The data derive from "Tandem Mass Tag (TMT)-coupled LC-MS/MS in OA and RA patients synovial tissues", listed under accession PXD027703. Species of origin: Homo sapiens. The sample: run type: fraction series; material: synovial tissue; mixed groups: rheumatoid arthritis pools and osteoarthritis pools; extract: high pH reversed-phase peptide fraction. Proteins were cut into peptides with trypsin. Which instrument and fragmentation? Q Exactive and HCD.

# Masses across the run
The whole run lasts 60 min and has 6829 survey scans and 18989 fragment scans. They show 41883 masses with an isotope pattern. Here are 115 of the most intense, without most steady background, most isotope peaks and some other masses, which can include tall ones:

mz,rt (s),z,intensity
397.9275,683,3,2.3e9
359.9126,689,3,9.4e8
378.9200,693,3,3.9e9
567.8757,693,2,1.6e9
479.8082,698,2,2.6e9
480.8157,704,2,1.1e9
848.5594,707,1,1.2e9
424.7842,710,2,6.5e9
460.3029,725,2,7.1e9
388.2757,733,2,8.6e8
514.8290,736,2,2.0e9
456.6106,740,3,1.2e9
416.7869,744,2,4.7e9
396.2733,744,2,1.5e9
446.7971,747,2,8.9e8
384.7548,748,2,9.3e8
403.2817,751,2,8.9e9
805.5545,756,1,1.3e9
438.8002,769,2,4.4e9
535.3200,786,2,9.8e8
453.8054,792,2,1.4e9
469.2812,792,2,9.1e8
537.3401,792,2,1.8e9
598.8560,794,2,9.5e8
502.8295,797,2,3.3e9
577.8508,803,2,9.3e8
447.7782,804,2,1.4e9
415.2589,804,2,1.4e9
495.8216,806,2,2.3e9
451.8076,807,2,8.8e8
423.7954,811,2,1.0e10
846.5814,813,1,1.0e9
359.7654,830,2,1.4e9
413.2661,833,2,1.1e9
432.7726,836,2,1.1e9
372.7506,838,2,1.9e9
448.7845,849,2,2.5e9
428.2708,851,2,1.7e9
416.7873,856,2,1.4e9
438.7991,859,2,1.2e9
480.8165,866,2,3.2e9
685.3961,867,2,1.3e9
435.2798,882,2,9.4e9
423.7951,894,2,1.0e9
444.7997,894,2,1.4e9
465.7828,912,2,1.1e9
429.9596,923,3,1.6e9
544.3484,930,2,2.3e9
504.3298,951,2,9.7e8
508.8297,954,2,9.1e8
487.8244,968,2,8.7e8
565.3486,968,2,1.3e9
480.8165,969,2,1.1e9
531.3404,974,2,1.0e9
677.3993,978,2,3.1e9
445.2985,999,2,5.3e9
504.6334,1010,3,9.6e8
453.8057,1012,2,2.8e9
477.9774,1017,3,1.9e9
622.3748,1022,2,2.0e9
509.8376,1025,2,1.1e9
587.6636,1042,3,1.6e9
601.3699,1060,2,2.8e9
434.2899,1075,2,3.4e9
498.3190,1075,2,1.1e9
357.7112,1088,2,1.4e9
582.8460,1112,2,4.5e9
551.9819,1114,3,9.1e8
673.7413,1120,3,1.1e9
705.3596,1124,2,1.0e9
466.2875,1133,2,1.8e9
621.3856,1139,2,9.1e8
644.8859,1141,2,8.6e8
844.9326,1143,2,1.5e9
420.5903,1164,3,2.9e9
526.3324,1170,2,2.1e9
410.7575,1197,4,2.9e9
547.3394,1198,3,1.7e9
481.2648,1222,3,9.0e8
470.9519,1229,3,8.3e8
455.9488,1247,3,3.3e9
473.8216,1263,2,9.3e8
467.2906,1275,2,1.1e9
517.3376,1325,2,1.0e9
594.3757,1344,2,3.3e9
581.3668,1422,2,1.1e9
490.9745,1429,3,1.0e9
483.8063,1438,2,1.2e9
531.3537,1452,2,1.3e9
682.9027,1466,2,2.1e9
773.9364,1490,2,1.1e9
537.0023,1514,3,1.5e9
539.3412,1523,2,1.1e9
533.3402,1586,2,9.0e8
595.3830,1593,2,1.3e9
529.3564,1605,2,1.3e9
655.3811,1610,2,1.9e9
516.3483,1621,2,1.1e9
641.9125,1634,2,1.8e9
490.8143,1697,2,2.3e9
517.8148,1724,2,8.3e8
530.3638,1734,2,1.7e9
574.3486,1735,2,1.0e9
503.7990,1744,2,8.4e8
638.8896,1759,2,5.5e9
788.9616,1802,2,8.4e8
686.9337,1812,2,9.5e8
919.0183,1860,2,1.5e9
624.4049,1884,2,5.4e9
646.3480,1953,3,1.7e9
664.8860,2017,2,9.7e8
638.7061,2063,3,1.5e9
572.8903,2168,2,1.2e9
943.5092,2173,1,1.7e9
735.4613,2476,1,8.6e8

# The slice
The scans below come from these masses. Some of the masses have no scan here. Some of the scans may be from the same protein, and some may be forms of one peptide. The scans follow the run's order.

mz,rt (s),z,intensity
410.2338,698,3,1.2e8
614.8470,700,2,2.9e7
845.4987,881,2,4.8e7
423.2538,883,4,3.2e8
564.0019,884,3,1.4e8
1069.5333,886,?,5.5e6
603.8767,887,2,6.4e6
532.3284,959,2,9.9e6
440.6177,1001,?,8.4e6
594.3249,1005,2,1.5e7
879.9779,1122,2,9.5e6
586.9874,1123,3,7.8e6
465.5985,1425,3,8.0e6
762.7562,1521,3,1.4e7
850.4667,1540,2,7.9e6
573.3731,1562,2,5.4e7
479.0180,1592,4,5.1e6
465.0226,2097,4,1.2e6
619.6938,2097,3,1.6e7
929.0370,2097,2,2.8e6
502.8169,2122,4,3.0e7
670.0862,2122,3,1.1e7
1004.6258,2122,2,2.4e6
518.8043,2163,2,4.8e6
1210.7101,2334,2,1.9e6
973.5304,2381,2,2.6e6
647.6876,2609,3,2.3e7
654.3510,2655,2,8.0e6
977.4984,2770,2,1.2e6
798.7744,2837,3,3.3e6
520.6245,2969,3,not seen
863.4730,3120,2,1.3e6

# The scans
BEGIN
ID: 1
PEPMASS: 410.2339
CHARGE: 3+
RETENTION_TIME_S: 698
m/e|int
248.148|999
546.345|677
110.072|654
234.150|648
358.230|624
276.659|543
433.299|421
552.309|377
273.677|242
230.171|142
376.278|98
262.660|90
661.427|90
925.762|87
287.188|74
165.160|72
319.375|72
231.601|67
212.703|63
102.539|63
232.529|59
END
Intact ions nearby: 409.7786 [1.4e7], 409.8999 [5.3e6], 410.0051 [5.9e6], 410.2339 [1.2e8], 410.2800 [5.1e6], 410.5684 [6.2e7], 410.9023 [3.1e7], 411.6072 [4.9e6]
First choice: (+229.16)-GAHGMP(+15.99)GK(+229.16)
Confidence: 99%
Protein: Collagen alpha-2(V) chain (COL5A2, P05997)
Fragment ions: y1 376.278 | y2 433.299 | y3 546.345 | y3^2+ 273.677 | b1 287.188 | b2 358.230 | b3^2+ 248.148 | b4 552.309 | b4^2+ 276.659 | immonium H 110.072 | tag ion 230.171

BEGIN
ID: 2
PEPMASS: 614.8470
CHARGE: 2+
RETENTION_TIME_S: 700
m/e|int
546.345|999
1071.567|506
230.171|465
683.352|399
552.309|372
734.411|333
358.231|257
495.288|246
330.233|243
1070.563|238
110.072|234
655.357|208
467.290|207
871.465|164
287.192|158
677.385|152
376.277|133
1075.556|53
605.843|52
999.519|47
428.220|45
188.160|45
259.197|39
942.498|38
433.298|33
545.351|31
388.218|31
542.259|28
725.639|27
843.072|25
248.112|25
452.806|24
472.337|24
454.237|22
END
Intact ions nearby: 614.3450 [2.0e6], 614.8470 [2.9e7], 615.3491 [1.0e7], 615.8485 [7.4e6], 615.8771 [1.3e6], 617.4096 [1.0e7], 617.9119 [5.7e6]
Same neutral mass as scan 1, in a different charge state and at about the same time. Shared peaks include that scan's b1, b2, b4, y1, y2 and y3.
First choice: (+229.16)-GAHGMP(+15.99)GK(+229.16)
Confidence: 99%
Protein: Collagen alpha-2(V) chain (COL5A2, P05997)
Fragment ions: y1 376.277 | y2 433.298 | y3 546.345 | y4 677.385 | y5 734.411 | y6 871.465 | y7 942.498 | b1 287.192 | b2 358.231 | b3 495.288 | b4 552.309 | b5 683.352 | a1 259.197 | a2 330.233 | a3 467.290 | a5 655.357 | prec-H2O^2+ 605.843 | immonium H 110.072 | tag ion 230.171

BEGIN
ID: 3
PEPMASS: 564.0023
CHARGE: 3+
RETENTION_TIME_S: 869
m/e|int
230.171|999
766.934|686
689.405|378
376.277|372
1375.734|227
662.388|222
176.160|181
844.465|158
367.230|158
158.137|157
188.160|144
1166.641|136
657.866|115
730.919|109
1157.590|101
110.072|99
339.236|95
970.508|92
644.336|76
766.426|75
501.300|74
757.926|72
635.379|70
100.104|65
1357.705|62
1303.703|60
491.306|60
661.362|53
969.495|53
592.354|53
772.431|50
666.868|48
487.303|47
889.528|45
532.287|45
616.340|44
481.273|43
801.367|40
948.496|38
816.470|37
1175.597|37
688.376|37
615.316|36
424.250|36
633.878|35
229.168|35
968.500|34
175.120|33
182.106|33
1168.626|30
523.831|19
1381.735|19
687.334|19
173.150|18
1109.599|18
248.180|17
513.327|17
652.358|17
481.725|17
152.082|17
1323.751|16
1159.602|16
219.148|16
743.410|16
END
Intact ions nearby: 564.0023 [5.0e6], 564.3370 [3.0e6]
First choice: (+229.16)-HGGYK(+229.16)PTDK(+229.16)
Confidence: 99%
Protein: Creatine kinase M-type (CKM, P06732)
Fragment ions: y1 376.277 | y2 491.306 | y3 592.354 | y4 689.405 | y5^2+ 523.831 | y7^2+ 633.878 | y8^2+ 662.388 | b1 367.230 | b2 424.250 | b3 481.273 | b4 644.336 | b5^2+ 501.300 | b8^2+ 657.866 | a1 339.236 | a4 616.340 | immonium H 110.072 | tag ion 230.171

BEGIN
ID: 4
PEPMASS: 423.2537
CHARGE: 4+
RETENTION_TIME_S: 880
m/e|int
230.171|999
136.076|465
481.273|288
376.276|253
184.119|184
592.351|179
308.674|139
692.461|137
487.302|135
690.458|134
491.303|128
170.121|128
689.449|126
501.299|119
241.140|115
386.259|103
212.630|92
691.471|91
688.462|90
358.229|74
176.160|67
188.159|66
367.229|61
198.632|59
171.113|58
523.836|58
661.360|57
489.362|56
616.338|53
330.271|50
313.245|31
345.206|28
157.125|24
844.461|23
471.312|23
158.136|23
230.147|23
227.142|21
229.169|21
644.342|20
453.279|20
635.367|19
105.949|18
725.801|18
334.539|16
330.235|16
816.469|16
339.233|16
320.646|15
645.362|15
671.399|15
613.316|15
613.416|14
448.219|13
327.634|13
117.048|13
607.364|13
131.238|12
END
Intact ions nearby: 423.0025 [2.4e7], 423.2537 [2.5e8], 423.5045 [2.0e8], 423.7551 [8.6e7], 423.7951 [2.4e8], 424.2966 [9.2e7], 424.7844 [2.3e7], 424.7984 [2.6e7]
The same neutral mass as scan 3, in a different charge state and at about the same time. The peaks in common include scan 3's b1, b3, b4, b5^2+, y1, y2, y3 and y5^2+.
First choice: (+229.16)-HGGYK(+229.16)PTDK(+229.16)
Confidence: 99%
Protein: Creatine kinase M-type (CKM, P06732)
Fragment ions: y1 376.276 | y2 491.303 | y3 592.351 | y4^2+ 345.206 | y5^2+ 523.836 | b1 367.229 | b1^2+ 184.119 | b2^2+ 212.630 | b3 481.273 | b3^2+ 241.140 | b4 644.342 | b5^2+ 501.299 | b5^3+ 334.539 | y4-H2O 671.399 | a1 339.233 | a3 453.279 | a4 616.338 | immonium Y 136.076 | tag ion 230.171

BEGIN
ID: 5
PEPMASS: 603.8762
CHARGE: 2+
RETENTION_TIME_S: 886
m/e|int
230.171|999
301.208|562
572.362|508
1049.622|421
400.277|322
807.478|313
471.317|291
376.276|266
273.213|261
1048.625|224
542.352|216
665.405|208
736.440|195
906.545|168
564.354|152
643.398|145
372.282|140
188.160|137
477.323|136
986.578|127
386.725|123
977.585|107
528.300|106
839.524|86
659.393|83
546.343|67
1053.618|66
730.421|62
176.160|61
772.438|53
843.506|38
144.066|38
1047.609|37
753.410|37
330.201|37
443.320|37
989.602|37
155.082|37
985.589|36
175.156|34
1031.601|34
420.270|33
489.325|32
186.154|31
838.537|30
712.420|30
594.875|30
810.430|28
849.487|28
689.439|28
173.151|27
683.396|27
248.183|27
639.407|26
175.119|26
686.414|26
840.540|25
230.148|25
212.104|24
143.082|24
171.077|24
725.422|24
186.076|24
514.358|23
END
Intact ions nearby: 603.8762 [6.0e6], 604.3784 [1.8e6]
First choice: (+229.16)-AVAATSTK(+229.16)
Confidence: 99%
Protein: SEC23-interacting protein (SEC23IP, Q9Y6Y8)
Fragment ions: y1 376.276 | y2 477.323 | y3 564.354 | y4 665.405 | y5 736.440 | y6 807.478 | y7 906.545 | b1 301.208 | b2 400.277 | b3 471.317 | b4 542.352 | b5 643.398 | y3-H2O 546.343 | b6-H2O 712.420 | a1 273.213 | a2 372.282 | a3 443.320 | a4 514.358 | prec-H2O^2+ 594.875 | internal AA 143.082 | tag ion 230.171

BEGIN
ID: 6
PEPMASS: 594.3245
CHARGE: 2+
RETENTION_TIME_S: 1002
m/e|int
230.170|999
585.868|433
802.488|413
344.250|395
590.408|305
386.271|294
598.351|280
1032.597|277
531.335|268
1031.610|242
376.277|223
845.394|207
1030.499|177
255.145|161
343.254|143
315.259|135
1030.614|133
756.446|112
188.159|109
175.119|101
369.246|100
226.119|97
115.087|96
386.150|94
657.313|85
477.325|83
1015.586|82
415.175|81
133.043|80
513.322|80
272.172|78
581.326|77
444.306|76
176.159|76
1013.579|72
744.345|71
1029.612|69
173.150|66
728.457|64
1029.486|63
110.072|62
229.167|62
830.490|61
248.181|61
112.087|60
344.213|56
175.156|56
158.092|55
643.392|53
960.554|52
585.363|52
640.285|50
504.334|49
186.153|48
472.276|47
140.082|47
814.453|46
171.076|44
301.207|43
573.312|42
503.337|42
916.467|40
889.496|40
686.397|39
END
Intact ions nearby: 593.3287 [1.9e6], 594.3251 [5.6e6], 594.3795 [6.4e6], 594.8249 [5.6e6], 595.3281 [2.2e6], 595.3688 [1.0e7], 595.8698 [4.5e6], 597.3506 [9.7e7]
First choice: (+229.16)-ITSPQC(+57.02)PR
Confidence: 99%
Protein: Stabilin-1 (STAB1, Q9NY15)
Fragment ions: y1 175.119 | y2 272.172 | y5 657.313 | y6 744.345 | y7 845.394 | b1 343.254 | b2 444.306 | b3 531.335 | b5 756.446 | b6 916.467 | y1-NH3 158.092 | y2-NH3 255.145 | y3-NH3 415.175 | y5-NH3 640.285 | b3-H2O 513.322 | a1 315.259 | a3 503.337 | internal PQC(+57.02) 386.150 | immonium R-NH3 112.087 | immonium C(cam) 133.043 | tag ion 230.170

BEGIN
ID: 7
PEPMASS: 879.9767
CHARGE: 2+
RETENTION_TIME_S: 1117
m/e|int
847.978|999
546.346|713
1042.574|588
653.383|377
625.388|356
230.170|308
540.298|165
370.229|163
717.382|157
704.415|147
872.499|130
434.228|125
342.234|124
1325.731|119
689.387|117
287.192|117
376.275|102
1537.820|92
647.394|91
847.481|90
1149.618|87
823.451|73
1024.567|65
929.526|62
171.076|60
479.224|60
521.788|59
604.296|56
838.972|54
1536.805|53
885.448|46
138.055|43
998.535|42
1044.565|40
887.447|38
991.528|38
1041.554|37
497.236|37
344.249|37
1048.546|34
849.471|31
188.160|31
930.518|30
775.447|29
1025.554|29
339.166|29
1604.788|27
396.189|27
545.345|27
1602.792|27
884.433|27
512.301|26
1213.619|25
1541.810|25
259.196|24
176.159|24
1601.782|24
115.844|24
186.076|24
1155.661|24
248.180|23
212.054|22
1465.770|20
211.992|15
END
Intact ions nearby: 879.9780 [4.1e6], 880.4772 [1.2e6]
First choice: (+229.16)-GM(+15.99)P(+15.99)GLP(+15.99)GPAGTP(+15.99)GK(+229.16)
Confidence: 75%
Lower-ranked matches: other (confidence 25%)
Protein: Collagen alpha-2(V) chain (COL5A2, P05997), if the peptide is right
Fragment ions: y1 376.275 | y3 546.346 | y4 647.394 | y5 704.415 | y6 775.447 | y7 872.499 | y8 929.526 | y9 1042.574 | y9^2+ 521.788 | y10 1155.661 | y12 1325.731 | b1 287.192 | b2 434.228 | b4 604.296 | b5 717.382 | b7 887.447 | b11 1213.619 | y9-H2O 1024.567 | y9-NH3 1025.554 | b2-CH4SO 370.229 | b4-CH4SO 540.298 | b5-CH4SO 653.383 | b7-CH4SO 823.451 | b11-CH4SO 1149.618 | a1 259.196 | a5 689.387 | prec-CH4SO^2+ 847.978 | internal P(+15.99)G 171.076 | internal P(+15.99)GPA 339.166 | internal P(+15.99)GPAG 396.189 | internal P(+15.99)GPAGT 497.236 | tag ion 230.170

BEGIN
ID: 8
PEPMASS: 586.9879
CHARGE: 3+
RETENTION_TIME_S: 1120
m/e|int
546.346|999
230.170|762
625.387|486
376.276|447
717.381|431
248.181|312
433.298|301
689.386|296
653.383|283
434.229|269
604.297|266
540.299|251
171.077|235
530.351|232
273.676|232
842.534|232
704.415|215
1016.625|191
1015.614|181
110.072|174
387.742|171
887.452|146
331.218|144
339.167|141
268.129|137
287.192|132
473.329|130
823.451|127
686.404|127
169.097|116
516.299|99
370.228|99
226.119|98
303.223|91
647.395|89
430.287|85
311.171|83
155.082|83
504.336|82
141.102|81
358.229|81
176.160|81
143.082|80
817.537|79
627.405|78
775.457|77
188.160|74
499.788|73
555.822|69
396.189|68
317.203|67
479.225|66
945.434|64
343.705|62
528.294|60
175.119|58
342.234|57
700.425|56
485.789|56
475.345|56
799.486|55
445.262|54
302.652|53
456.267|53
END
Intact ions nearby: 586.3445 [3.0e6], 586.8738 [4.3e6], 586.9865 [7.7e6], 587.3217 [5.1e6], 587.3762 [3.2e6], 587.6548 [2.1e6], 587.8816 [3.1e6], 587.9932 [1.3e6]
First choice: (+229.16)-GM(+15.99)P(+15.99)GLP(+15.99)GPAGTP(+15.99)GK(+229.16)
Confidence: 75%
Lower-ranked matches: other (confidence 25%)
Protein: Collagen alpha-2(V) chain (COL5A2, P05997), if the peptide is right
Fragment ions: y1 376.276 | y2 433.298 | y3 546.346 | y3^2+ 273.676 | y4 647.395 | y5 704.415 | y6 775.457 | b1 287.192 | b2 434.229 | b4 604.297 | b5 717.381 | b7 887.452 | y5-H2O 686.404 | y5-H2O^2+ 343.705 | b2-CH4SO 370.228 | b4-CH4SO 540.299 | b5-CH4SO 653.383 | b7-CH4SO 823.451 | a5 689.386 | internal GPA 226.119 | internal P(+15.99)GP 268.129 | internal P(+15.99)GPA 339.167 | internal P(+15.99)GPAG 396.189 | tag ion 230.170

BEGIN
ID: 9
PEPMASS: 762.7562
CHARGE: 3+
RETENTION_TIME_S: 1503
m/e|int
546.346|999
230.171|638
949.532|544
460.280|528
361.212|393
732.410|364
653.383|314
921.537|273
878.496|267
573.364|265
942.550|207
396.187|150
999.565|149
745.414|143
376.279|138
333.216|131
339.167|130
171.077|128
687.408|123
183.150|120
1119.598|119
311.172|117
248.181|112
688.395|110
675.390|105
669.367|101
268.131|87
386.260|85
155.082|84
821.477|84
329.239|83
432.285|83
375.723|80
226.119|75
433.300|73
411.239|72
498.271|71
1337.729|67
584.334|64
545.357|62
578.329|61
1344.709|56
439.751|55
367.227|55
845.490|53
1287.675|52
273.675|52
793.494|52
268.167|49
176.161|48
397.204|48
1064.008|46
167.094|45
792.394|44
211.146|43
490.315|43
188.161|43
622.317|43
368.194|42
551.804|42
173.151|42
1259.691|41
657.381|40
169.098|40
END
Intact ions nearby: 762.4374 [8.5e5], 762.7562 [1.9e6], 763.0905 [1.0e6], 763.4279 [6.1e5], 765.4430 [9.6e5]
First choice: (+229.16)-VGPP(+15.99)GPAGAP(+15.99)GPAGPLGEP(+15.99)GK(+229.16)
Confidence: 70%
Lower-ranked matches: other (confidence 30%)
Protein: Collagen alpha-2(V) chain (COL5A2, P05997), if the peptide is right
Fragment ions: y1 376.279 | y2 433.300 | y3 546.346 | y3^2+ 273.675 | y4 675.390 | y5 732.410 | y6 845.490 | y7 942.550 | y8 999.565 | y10^2+ 584.334 | y12 1337.729 | y12^2+ 669.367 | b1 329.239 | b2 386.260 | b5 653.383 | b7 821.477 | b8 878.496 | b9 949.532 | b11 1119.598 | b14 1344.709 | y4-H2O 657.381 | a9 921.537 | internal GP 155.082 | internal PA 169.098 | internal P(+15.99)G 171.077 | internal PL-CO 183.150 | internal PL 211.146 | internal GPA 226.119 | internal GPP(+15.99) 268.131 | internal GPL 268.167 | internal P(+15.99)GPA 339.167 | internal P(+15.99)GPAG 396.187 | tag ion 230.171

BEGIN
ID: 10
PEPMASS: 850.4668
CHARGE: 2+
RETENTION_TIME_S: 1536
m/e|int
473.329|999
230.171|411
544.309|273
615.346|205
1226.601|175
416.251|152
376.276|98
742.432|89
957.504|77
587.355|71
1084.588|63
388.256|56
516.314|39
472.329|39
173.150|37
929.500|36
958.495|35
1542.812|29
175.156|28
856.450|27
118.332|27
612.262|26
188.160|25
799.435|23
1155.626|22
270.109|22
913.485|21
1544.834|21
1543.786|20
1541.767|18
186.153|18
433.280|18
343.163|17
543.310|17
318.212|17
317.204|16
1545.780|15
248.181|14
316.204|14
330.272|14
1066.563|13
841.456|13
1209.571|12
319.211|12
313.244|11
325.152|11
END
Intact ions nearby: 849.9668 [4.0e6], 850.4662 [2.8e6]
First choice: (+229.16)-WQAPSGTPGDPK(+229.16) picked at isotope +1
Confidence: 99%
Protein: Stabilin-1 (STAB1, Q9NY15)
Fragment ions: y1 376.276 | y2 473.329 | y5 742.432 | y9 1084.588 | y10 1155.626 | b1 416.251 | b2 544.309 | b3 615.346 | b5 799.435 | b6 856.450 | b7 957.504 | b10 1226.601 | b10-NH3 1209.571 | a1 388.256 | a2 516.314 | a3 587.355 | a7 929.500 | prec-NH3^2+ 841.456 | internal PGD 270.109 | internal PSGT 343.163 | tag ion 230.171

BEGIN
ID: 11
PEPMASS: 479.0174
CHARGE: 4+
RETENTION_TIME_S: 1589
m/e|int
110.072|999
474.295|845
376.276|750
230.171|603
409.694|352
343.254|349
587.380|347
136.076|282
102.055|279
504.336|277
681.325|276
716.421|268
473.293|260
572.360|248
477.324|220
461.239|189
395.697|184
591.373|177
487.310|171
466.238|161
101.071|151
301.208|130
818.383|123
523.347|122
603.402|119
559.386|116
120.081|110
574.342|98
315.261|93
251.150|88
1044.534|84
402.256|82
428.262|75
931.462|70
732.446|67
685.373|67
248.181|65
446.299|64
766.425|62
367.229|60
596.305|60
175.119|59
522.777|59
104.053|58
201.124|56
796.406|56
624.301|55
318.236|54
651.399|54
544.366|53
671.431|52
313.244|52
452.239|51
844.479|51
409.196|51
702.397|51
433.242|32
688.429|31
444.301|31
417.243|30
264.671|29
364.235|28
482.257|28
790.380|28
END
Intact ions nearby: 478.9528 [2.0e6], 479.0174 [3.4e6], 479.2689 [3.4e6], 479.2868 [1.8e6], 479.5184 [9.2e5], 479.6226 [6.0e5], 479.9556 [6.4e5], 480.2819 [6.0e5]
First choice: (+229.16)-AC(+57.02)YGHLLHEVQK(+229.16)
Confidence: 99%
Protein: Stabilin-1 (STAB1, Q9NY15)
Fragment ions: y1 376.276 | y2 504.336 | y3 603.402 | y4 732.446 | b1 301.208 | b2 461.239 | b3 624.301 | b4 681.325 | b5 818.383 | b5^2+ 409.694 | b6 931.462 | b6^2+ 466.238 | b7^2+ 522.777 | y2-NH3 487.310 | a2 433.242 | a3 596.305 | internal HL 251.150 | internal HLL 364.235 | immonium Q 101.071 | immonium E 102.055 | immonium H 110.072 | immonium Y 136.076 | tag ion 230.171

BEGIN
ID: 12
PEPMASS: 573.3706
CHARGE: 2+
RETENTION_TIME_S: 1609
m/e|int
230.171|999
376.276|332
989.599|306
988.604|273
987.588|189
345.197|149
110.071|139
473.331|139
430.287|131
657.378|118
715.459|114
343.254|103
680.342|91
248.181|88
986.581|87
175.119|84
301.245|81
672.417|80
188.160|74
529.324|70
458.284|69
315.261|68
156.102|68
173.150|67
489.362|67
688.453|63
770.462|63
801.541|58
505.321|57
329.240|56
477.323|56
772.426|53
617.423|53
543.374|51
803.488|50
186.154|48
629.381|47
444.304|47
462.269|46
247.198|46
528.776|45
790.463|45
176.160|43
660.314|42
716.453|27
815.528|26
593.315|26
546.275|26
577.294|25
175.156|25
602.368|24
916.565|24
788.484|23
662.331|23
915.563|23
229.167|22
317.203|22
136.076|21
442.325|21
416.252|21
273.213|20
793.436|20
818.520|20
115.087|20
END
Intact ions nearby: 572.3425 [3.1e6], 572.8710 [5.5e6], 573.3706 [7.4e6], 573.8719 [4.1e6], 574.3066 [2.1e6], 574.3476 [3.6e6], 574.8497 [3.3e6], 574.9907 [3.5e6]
First choice: (+229.16)-LGEAGIK(+229.16)
Confidence: 85%
Lower-ranked matches: other (confidence 15%)
Protein: Arsenite methyltransferase (AS3MT, Q9HBK9)
Fragment ions: y1 376.276 | y2 489.362 | y4 617.423 | y6 803.488 | b1 343.254 | b3 529.324 | b5 657.378 | b6 770.462 | a1 315.261 | a5 629.381 | tag ion 230.171
Looks chimeric with: (+229.16)-YEASILTHDSSIR (3+), giving y1 175.119 | y4 462.269 | y5 577.294 | b3 593.315 | b5 793.436

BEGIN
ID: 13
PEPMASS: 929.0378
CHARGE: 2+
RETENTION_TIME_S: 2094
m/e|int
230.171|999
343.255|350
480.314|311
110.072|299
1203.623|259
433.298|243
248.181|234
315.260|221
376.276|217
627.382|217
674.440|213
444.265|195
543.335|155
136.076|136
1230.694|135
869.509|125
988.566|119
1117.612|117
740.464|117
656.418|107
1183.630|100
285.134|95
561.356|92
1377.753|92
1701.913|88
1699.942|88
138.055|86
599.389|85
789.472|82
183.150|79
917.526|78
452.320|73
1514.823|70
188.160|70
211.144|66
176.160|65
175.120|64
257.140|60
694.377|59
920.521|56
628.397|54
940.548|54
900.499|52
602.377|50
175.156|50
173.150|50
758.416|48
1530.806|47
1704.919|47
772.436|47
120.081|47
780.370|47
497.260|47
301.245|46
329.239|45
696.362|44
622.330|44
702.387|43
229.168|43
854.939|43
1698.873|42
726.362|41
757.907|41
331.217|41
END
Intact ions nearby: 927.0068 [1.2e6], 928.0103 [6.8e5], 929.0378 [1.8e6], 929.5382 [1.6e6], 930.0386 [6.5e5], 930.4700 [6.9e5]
First choice: (+229.16)-IHFIEAQDLQGK(+229.16)
Confidence: 99%
Protein: Extended synaptotagmin-2 (ESYT2, A0FGR8)
Fragment ions: y1 376.276 | y2 433.298 | y3 561.356 | y4 674.440 | y5 789.472 | y6 917.526 | y7 988.566 | y8 1117.612 | y9 1230.694 | y10 1377.753 | y11 1514.823 | y11^2+ 757.907 | b1 343.255 | b2 480.314 | b3 627.382 | b4 740.464 | b5 869.509 | b6 940.548 | b8 1183.630 | y5-NH3 772.436 | y6-NH3 900.499 | a1 315.260 | a2 452.320 | a3 599.389 | prec-NH3^2+ 920.521 | internal HF-CO 257.140 | internal HF 285.134 | immonium H 110.072 | immonium F 120.081 | tag ion 230.171 | y11^2+ 13C 758.416
Looks chimeric with: (+229.16)-VDVIPVNLPGEHGQR (2+), giving y1 175.120 | b2 444.265 | y4 497.260 | b3 543.335 | b4 656.418 | y7 780.370 | y11 1203.623 | y14 1530.806

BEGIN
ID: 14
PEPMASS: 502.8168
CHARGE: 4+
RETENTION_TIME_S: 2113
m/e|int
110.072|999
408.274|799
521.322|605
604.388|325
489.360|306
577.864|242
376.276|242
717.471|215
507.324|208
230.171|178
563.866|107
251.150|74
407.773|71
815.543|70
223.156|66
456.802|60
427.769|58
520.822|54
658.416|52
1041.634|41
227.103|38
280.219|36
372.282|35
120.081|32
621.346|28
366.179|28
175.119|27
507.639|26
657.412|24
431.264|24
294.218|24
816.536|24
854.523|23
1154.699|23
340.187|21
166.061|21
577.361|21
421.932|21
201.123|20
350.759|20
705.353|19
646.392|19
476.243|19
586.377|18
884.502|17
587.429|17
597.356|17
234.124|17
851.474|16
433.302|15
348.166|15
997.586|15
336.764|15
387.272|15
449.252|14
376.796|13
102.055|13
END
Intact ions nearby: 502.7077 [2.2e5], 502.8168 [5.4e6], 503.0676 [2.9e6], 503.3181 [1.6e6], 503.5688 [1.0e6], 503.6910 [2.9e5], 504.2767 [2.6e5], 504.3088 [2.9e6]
First choice: (+229.16)-K(+229.16)LDPELHLDIK(+229.16)
Confidence: 99%
Protein: Interleukin enhancer-binding factor 2 (ILF2, Q12905)
Fragment ions: y1 376.276 | y2 489.360 | y3 604.388 | y4 717.471 | y5 854.523 | y5^2+ 427.769 | y8^2+ 597.356 | b1 587.429 | b1^2+ 294.218 | b2^2+ 350.759 | b3 815.543 | b3^2+ 408.274 | b4^2+ 456.802 | b5 1041.634 | b5^2+ 521.322 | b6^2+ 577.864 | b7^2+ 646.392 | b7^3+ 431.264 | y3-H2O 586.377 | internal LH-CO 223.156 | internal PE 227.103 | internal LH 251.150 | internal PEL 340.187 | internal HLD 366.179 | internal PELHLD 705.353 | immonium E 102.055 | immonium H 110.072 | tag ion 230.171

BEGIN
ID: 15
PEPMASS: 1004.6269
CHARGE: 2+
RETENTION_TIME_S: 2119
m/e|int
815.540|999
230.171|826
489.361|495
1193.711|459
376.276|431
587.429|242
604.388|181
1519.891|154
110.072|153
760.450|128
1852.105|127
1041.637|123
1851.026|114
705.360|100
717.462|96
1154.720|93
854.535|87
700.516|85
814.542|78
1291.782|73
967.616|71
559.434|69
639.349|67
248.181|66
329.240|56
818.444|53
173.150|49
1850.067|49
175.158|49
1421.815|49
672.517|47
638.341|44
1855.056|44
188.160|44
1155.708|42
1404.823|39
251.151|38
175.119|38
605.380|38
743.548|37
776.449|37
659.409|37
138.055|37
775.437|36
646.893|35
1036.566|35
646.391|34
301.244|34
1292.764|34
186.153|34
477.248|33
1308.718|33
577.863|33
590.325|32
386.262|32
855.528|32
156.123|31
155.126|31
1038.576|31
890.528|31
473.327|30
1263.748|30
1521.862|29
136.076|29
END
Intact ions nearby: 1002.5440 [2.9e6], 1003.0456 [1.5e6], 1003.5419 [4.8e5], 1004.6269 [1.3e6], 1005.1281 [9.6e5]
The same neutral mass as scan 14, in a different charge state and at about the same time. Shared peaks include scan 14's b3, b5, b6^2+, b7^2+, y1, y2, y3 and y5.
First choice: (+229.16)-K(+229.16)LDPELHLDIK(+229.16)
Confidence: 99%
Protein: Interleukin enhancer-binding factor 2 (ILF2, Q12905)
Fragment ions: y1 376.276 | y2 489.361 | y3 604.388 | y5 854.535 | y6 967.616 | y8 1193.711 | y10 1421.815 | b1 587.429 | b2 700.516 | b3 815.540 | b5 1041.637 | b6 1154.720 | b6^2+ 577.863 | b7 1291.782 | b7^2+ 646.391 | b9 1519.891 | b9^2+ 760.450 | a1 559.434 | a2 672.517 | internal LH 251.151 | internal PELH 477.248 | internal PELHLD 705.360 | immonium H 110.072 | tag ion 230.171 | b7^2+ 13C 646.893

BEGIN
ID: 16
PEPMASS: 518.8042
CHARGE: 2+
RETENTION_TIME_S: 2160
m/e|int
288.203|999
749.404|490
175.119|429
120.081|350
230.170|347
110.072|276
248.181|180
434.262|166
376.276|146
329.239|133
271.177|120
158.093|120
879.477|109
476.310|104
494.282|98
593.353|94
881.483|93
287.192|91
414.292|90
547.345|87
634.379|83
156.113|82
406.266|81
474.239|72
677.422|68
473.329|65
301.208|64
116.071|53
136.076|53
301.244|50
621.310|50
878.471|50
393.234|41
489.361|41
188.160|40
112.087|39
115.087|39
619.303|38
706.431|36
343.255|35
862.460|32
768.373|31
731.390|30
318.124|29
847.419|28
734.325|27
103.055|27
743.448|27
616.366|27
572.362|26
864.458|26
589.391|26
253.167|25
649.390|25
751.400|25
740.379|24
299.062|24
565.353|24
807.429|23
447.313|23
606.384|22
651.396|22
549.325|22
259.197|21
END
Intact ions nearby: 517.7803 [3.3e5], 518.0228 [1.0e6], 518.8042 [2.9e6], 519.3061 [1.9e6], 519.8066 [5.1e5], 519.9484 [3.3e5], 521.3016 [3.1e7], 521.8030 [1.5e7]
First choice: (+229.16)-GFLSDLR
Confidence: 98%
Protein: NIF3-like protein 1 (NIF3L1, Q9GZT8)
Fragment ions: y1 175.119 | y2 288.203 | b1 287.192 | b2 434.262 | b3 547.345 | b4 634.379 | b5 749.404 | y1-NH3 158.093 | y2-NH3 271.177 | b4-H2O 616.366 | b5-H2O 731.390 | a1 259.197 | a2 406.266 | a4 606.384 | immonium R-NH3 112.087 | immonium F 120.081 | tag ion 230.170

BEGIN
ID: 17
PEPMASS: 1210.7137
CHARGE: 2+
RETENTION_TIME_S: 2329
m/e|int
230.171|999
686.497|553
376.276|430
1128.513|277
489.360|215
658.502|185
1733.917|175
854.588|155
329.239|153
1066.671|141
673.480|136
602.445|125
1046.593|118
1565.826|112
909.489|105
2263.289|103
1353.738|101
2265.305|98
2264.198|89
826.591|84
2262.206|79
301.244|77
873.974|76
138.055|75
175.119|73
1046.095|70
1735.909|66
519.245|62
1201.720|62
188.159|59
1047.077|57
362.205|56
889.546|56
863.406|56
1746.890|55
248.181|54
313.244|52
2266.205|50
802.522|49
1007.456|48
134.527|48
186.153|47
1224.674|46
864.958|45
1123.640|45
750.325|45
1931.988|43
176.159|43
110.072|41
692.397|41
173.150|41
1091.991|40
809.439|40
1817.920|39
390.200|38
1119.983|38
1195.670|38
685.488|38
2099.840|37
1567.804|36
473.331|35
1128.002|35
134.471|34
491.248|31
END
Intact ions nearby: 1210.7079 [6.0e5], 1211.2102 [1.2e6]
First choice: (+229.16)-VK(+229.16)PAPDETSFSEALLK(+229.16) picked at isotope +1
Confidence: 99%
Protein: Interleukin enhancer-binding factor 2 (ILF2, Q12905)
Fragment ions: y1 376.276 | y2 489.360 | y3 602.445 | y4 673.480 | y5 802.522 | y6 889.546 | y10 1353.738 | y12 1565.826 | y14 1733.917 | y15^2+ 1046.095 | b1 329.239 | b2 686.497 | b4 854.588 | b6 1066.671 | b9^2+ 692.397 | b11^2+ 809.439 | b12^2+ 873.974 | b13^2+ 909.489 | b12-H2O^2+ 864.958 | a1 301.244 | a2 658.502 | a4 826.591 | tag ion 230.171 | y15^2+ 13C 1046.593

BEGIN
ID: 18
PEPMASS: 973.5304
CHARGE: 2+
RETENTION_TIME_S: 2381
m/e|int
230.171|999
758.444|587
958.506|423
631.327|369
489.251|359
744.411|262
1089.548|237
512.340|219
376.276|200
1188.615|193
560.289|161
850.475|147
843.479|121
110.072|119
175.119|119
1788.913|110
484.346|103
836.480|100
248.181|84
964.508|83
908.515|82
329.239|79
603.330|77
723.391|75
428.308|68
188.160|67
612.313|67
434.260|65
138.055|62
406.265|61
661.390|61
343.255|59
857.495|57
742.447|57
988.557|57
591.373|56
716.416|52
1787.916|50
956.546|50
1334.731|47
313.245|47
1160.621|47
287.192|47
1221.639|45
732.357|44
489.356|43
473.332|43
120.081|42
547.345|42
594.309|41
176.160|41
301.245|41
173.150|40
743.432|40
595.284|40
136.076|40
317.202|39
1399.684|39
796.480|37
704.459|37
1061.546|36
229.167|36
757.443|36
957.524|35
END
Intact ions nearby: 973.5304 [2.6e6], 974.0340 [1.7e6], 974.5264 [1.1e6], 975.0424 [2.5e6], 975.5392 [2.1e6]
First choice: (+229.16)-NSYISDTLGQVYK(+229.16)
Confidence: 40%
Lower-ranked matches: (+229.16)-SLNQNMESLRARAAR (confidence 5%); other (confidence 55%)
The evidence is split between these peptides.
Protein: Sterile alpha motif domain-containing protein 9-like (SAMD9L, Q8IVG5) (or a close relative), if the peptide is right
Fragment ions (top candidate): y1 376.276 | b3 594.309 | y10-H2O 1334.731 | immonium Y 136.076 | tag ion 230.171

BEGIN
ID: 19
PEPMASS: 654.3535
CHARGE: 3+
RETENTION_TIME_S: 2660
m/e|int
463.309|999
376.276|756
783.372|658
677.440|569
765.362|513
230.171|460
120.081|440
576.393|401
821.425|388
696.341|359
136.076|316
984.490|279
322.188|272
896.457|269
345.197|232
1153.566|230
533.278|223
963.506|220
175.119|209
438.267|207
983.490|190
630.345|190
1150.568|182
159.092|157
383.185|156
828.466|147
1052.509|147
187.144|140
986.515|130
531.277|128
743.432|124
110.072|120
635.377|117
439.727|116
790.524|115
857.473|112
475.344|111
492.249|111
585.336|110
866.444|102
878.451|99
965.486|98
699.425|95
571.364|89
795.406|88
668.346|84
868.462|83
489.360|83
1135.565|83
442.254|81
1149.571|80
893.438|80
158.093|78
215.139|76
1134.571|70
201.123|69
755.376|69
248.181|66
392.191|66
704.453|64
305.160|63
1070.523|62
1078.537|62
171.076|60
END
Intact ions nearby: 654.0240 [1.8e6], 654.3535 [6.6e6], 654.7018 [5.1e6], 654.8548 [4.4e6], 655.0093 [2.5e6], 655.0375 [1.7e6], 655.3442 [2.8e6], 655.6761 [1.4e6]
First choice: (+229.16)-AHFLQGALFEEELAR picked at isotope +1
Confidence: 35%
Lower-ranked matches: (+229.16)-DAHFYRDSYLSK(+229.16) picked at isotope +1 (confidence 15%); other (confidence 50%)
The evidence is split between these peptides.
Protein: Stabilin-1 (STAB1, Q9NY15), if the peptide is right
Fragment ions (top candidate): y1 175.119 | y7 893.438 | y10 1134.571 | b2 438.267 | b3 585.336 | b6^2+ 442.254 | y1-NH3 158.093 | y14-H2O^2+ 821.425 | immonium H 110.072 | immonium F 120.081 | tag ion 230.171 | y10 13C 1135.565

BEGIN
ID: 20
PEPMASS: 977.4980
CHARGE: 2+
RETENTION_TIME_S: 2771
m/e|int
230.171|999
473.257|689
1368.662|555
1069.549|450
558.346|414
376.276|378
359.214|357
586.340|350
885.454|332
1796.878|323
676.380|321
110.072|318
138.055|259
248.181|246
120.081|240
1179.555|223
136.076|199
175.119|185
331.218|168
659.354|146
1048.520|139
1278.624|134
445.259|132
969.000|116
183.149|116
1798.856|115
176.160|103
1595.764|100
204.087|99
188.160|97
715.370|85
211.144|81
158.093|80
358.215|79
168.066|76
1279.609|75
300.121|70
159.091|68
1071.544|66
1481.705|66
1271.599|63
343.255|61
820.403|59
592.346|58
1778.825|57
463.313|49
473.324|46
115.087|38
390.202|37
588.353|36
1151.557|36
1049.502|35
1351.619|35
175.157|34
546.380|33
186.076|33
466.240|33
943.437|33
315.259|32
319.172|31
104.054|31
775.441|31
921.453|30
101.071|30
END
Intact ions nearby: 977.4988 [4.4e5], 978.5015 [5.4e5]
First choice: (+229.16)-ENLPSDYMVPIFSGR
Confidence: 99%
Protein: Myomesin-1 (MYOM1, P52179)
Fragment ions: y1 175.119 | y3 319.172 | y4 466.240 | y6 676.380 | y7 775.441 | y9 1069.549 | y11 1271.599 | y12 1368.662 | b1 359.214 | b2 473.257 | b3 586.340 | b6 885.454 | b7 1048.520 | b8 1179.555 | b9 1278.624 | y1-NH3 158.093 | y6-NH3 659.354 | y12-NH3 1351.619 | a1 331.218 | a2 445.259 | a3 558.346 | a8 1151.557 | prec-NH3^2+ 969.000 | internal LP-CO 183.149 | internal LP 211.144 | internal PSD 300.121 | internal PIF 358.215 | immonium M 104.054 | immonium F 120.081 | immonium Y 136.076 | tag ion 230.171

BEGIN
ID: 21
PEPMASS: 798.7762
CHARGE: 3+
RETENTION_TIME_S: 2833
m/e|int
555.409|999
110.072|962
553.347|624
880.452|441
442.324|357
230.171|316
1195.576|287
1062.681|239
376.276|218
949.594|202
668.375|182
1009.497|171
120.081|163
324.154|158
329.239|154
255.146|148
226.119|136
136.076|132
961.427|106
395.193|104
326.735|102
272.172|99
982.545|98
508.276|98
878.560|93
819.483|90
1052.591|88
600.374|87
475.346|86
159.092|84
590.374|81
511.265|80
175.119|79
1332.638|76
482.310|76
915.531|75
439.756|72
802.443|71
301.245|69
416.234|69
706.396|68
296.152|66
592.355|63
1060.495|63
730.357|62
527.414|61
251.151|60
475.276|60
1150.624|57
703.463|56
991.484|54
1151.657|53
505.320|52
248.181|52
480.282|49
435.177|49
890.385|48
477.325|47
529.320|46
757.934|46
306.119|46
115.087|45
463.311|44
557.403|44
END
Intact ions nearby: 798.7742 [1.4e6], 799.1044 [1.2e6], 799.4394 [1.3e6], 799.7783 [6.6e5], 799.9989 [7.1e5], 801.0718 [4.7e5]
First choice: (+229.16)-VLLPPEALHWEPDDAPIPR
Confidence: 99%
Protein: Stabilin-1 (STAB1, Q9NY15)
Fragment ions: y1 175.119 | y2 272.172 | y4 482.310 | y5 553.347 | y6 668.375 | y8 880.452 | y9 1009.497 | y10 1195.576 | y11 1332.638 | b1 329.239 | b2 442.324 | b3 555.409 | b6 878.560 | b7 949.594 | b8 1062.681 | b9^2+ 600.374 | b11^2+ 757.934 | y2-NH3 255.146 | y9-H2O 991.484 | a1 301.245 | a3 527.414 | internal LH 251.151 | internal PPE 324.154 | internal PPEA 395.193 | internal PPEAL 508.276 | immonium H 110.072 | immonium W 159.092 | tag ion 230.171

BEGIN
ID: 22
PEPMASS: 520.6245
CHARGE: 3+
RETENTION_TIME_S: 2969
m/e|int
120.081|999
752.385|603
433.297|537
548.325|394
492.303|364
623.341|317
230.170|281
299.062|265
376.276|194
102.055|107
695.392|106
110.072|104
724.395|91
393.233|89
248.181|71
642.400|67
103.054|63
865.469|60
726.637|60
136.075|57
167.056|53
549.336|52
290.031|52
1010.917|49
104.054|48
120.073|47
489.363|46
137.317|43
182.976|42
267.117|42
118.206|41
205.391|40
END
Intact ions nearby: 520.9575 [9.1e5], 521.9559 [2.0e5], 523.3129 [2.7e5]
First choice: (+229.16)-YVMELFDGK(+229.16)
Confidence: 99%
Protein: Myomesin-1 (MYOM1, P52179)
Fragment ions: y1 376.276 | y2 433.297 | y3 548.325 | y4 695.392 | b1 393.233 | b2 492.303 | b3 623.341 | b4 752.385 | b5 865.469 | a4 724.395 | immonium E 102.055 | immonium M 104.054 | immonium F 120.081 | immonium Y 136.075 | tag ion 230.170

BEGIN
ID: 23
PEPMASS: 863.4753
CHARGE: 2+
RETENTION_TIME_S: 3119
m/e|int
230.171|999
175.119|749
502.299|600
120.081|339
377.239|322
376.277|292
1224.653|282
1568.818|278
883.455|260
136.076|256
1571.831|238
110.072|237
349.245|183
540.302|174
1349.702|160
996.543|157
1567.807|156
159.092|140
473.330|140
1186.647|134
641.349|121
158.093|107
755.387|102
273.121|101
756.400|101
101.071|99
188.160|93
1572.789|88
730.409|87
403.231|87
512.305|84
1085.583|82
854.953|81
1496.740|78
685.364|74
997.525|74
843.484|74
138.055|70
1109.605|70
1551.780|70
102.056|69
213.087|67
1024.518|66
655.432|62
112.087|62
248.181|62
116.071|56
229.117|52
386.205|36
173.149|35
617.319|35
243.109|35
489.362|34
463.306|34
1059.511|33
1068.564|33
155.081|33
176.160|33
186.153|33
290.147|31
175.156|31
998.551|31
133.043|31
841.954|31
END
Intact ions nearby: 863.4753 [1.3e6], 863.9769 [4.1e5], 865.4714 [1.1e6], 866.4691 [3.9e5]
First choice: (+229.16)-FYTNQLLDVLDR
Confidence: 99%
Protein: Interferon regulatory factor 5 (IRF5, Q13568)
Fragment ions: y1 175.119 | y2 290.147 | y3 403.231 | y4 502.299 | y5 617.319 | y6 730.409 | y7 843.484 | y9 1085.583 | y10 1186.647 | y11 1349.702 | b1 377.239 | b2 540.302 | b3 641.349 | b4 755.387 | b5 883.455 | b6 996.543 | b7 1109.605 | b8 1224.653 | y1-NH3 158.093 | y2-NH3 273.121 | y3-NH3 386.205 | y9-NH3 1068.564 | a1 349.245 | a2 512.305 | prec-NH3^2+ 854.953 | internal LD 229.117 | internal NQ 243.109 | immonium Q 101.071 | immonium R-NH3 112.087 | immonium F 120.081 | immonium Y 136.076 | tag ion 230.171

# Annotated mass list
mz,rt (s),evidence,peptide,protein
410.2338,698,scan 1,(+229.16)-GAHGMP(+15.99)GK(+229.16),COL5A2
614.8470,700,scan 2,(+229.16)-GAHGMP(+15.99)GK(+229.16),COL5A2
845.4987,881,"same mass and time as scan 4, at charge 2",(+229.16)-HGGYK(+229.16)PTDK(+229.16),CKM
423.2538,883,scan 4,(+229.16)-HGGYK(+229.16)PTDK(+229.16),CKM
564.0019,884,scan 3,(+229.16)-HGGYK(+229.16)PTDK(+229.16),CKM
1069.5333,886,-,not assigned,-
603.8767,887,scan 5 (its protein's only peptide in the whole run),(+229.16)-AVAATSTK(+229.16),SEC23IP (rests on one peptide)
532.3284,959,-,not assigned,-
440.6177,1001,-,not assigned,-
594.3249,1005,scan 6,(+229.16)-ITSPQC(+57.02)PR,STAB1
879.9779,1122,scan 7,(+229.16)-GM(+15.99)P(+15.99)GLP(+15.99)GPAGTP(+15.99)GK(+229.16) (uncertain),"COL5A2, if the peptide is right"
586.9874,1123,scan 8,(+229.16)-GM(+15.99)P(+15.99)GLP(+15.99)GPAGTP(+15.99)GK(+229.16) (uncertain),"COL5A2, if the peptide is right"
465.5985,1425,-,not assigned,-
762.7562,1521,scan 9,(+229.16)-VGPP(+15.99)GPAGAP(+15.99)GPAGPLGEP(+15.99)GK(+229.16) (uncertain),"COL5A2, if the peptide is right"
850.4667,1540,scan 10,(+229.16)-WQAPSGTPGDPK(+229.16) picked at isotope +1,STAB1
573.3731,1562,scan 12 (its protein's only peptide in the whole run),(+229.16)-LGEAGIK(+229.16),AS3MT (rests on one peptide)
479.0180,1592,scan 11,(+229.16)-AC(+57.02)YGHLLHEVQK(+229.16),STAB1
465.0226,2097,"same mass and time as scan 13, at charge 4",(+229.16)-IHFIEAQDLQGK(+229.16),ESYT2
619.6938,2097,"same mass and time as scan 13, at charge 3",(+229.16)-IHFIEAQDLQGK(+229.16),ESYT2
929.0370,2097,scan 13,(+229.16)-IHFIEAQDLQGK(+229.16),ESYT2
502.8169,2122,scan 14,(+229.16)-K(+229.16)LDPELHLDIK(+229.16),ILF2
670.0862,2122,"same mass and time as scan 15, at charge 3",(+229.16)-K(+229.16)LDPELHLDIK(+229.16),ILF2
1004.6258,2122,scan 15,(+229.16)-K(+229.16)LDPELHLDIK(+229.16),ILF2
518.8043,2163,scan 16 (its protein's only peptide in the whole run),(+229.16)-GFLSDLR,NIF3L1 (rests on one peptide)
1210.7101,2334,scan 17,(+229.16)-VK(+229.16)PAPDETSFSEALLK(+229.16) picked at isotope +1,ILF2
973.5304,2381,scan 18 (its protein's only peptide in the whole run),(+229.16)-NSYISDTLGQVYK(+229.16) (only a guess),"SAMD9L (or a close relative), if the peptide is right (rests on one peptide)"
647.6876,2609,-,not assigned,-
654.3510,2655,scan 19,(+229.16)-AHFLQGALFEEELAR picked at isotope +1 (only a guess),"STAB1, if the peptide is right"
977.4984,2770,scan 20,(+229.16)-ENLPSDYMVPIFSGR,MYOM1
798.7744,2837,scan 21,(+229.16)-VLLPPEALHWEPDDAPIPR,STAB1
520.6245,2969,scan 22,(+229.16)-YVMELFDGK(+229.16),MYOM1
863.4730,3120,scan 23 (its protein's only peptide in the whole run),(+229.16)-FYTNQLLDVLDR,IRF5 (rests on one peptide)

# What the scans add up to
- Scans 6, 10, 11 and 21: 4 peptides of Stabilin-1 (STAB1, Q9NY15). These scans cover residues 354-365, 495-506, 1415-1422 and 1707-1725 of its 2570 residues. Scan 19 may belong here too.
- Scans 14, 15 and 17: 2 peptides of Interleukin enhancer-binding factor 2 (ILF2, Q12905). These scans cover residues 44-59 and 186-196 of its 390 residues.
- Scans 20 and 22: 2 peptides of Myomesin-1 (MYOM1, P52179). These scans cover residues 130-144 and 1529-1537 of its 1685 residues.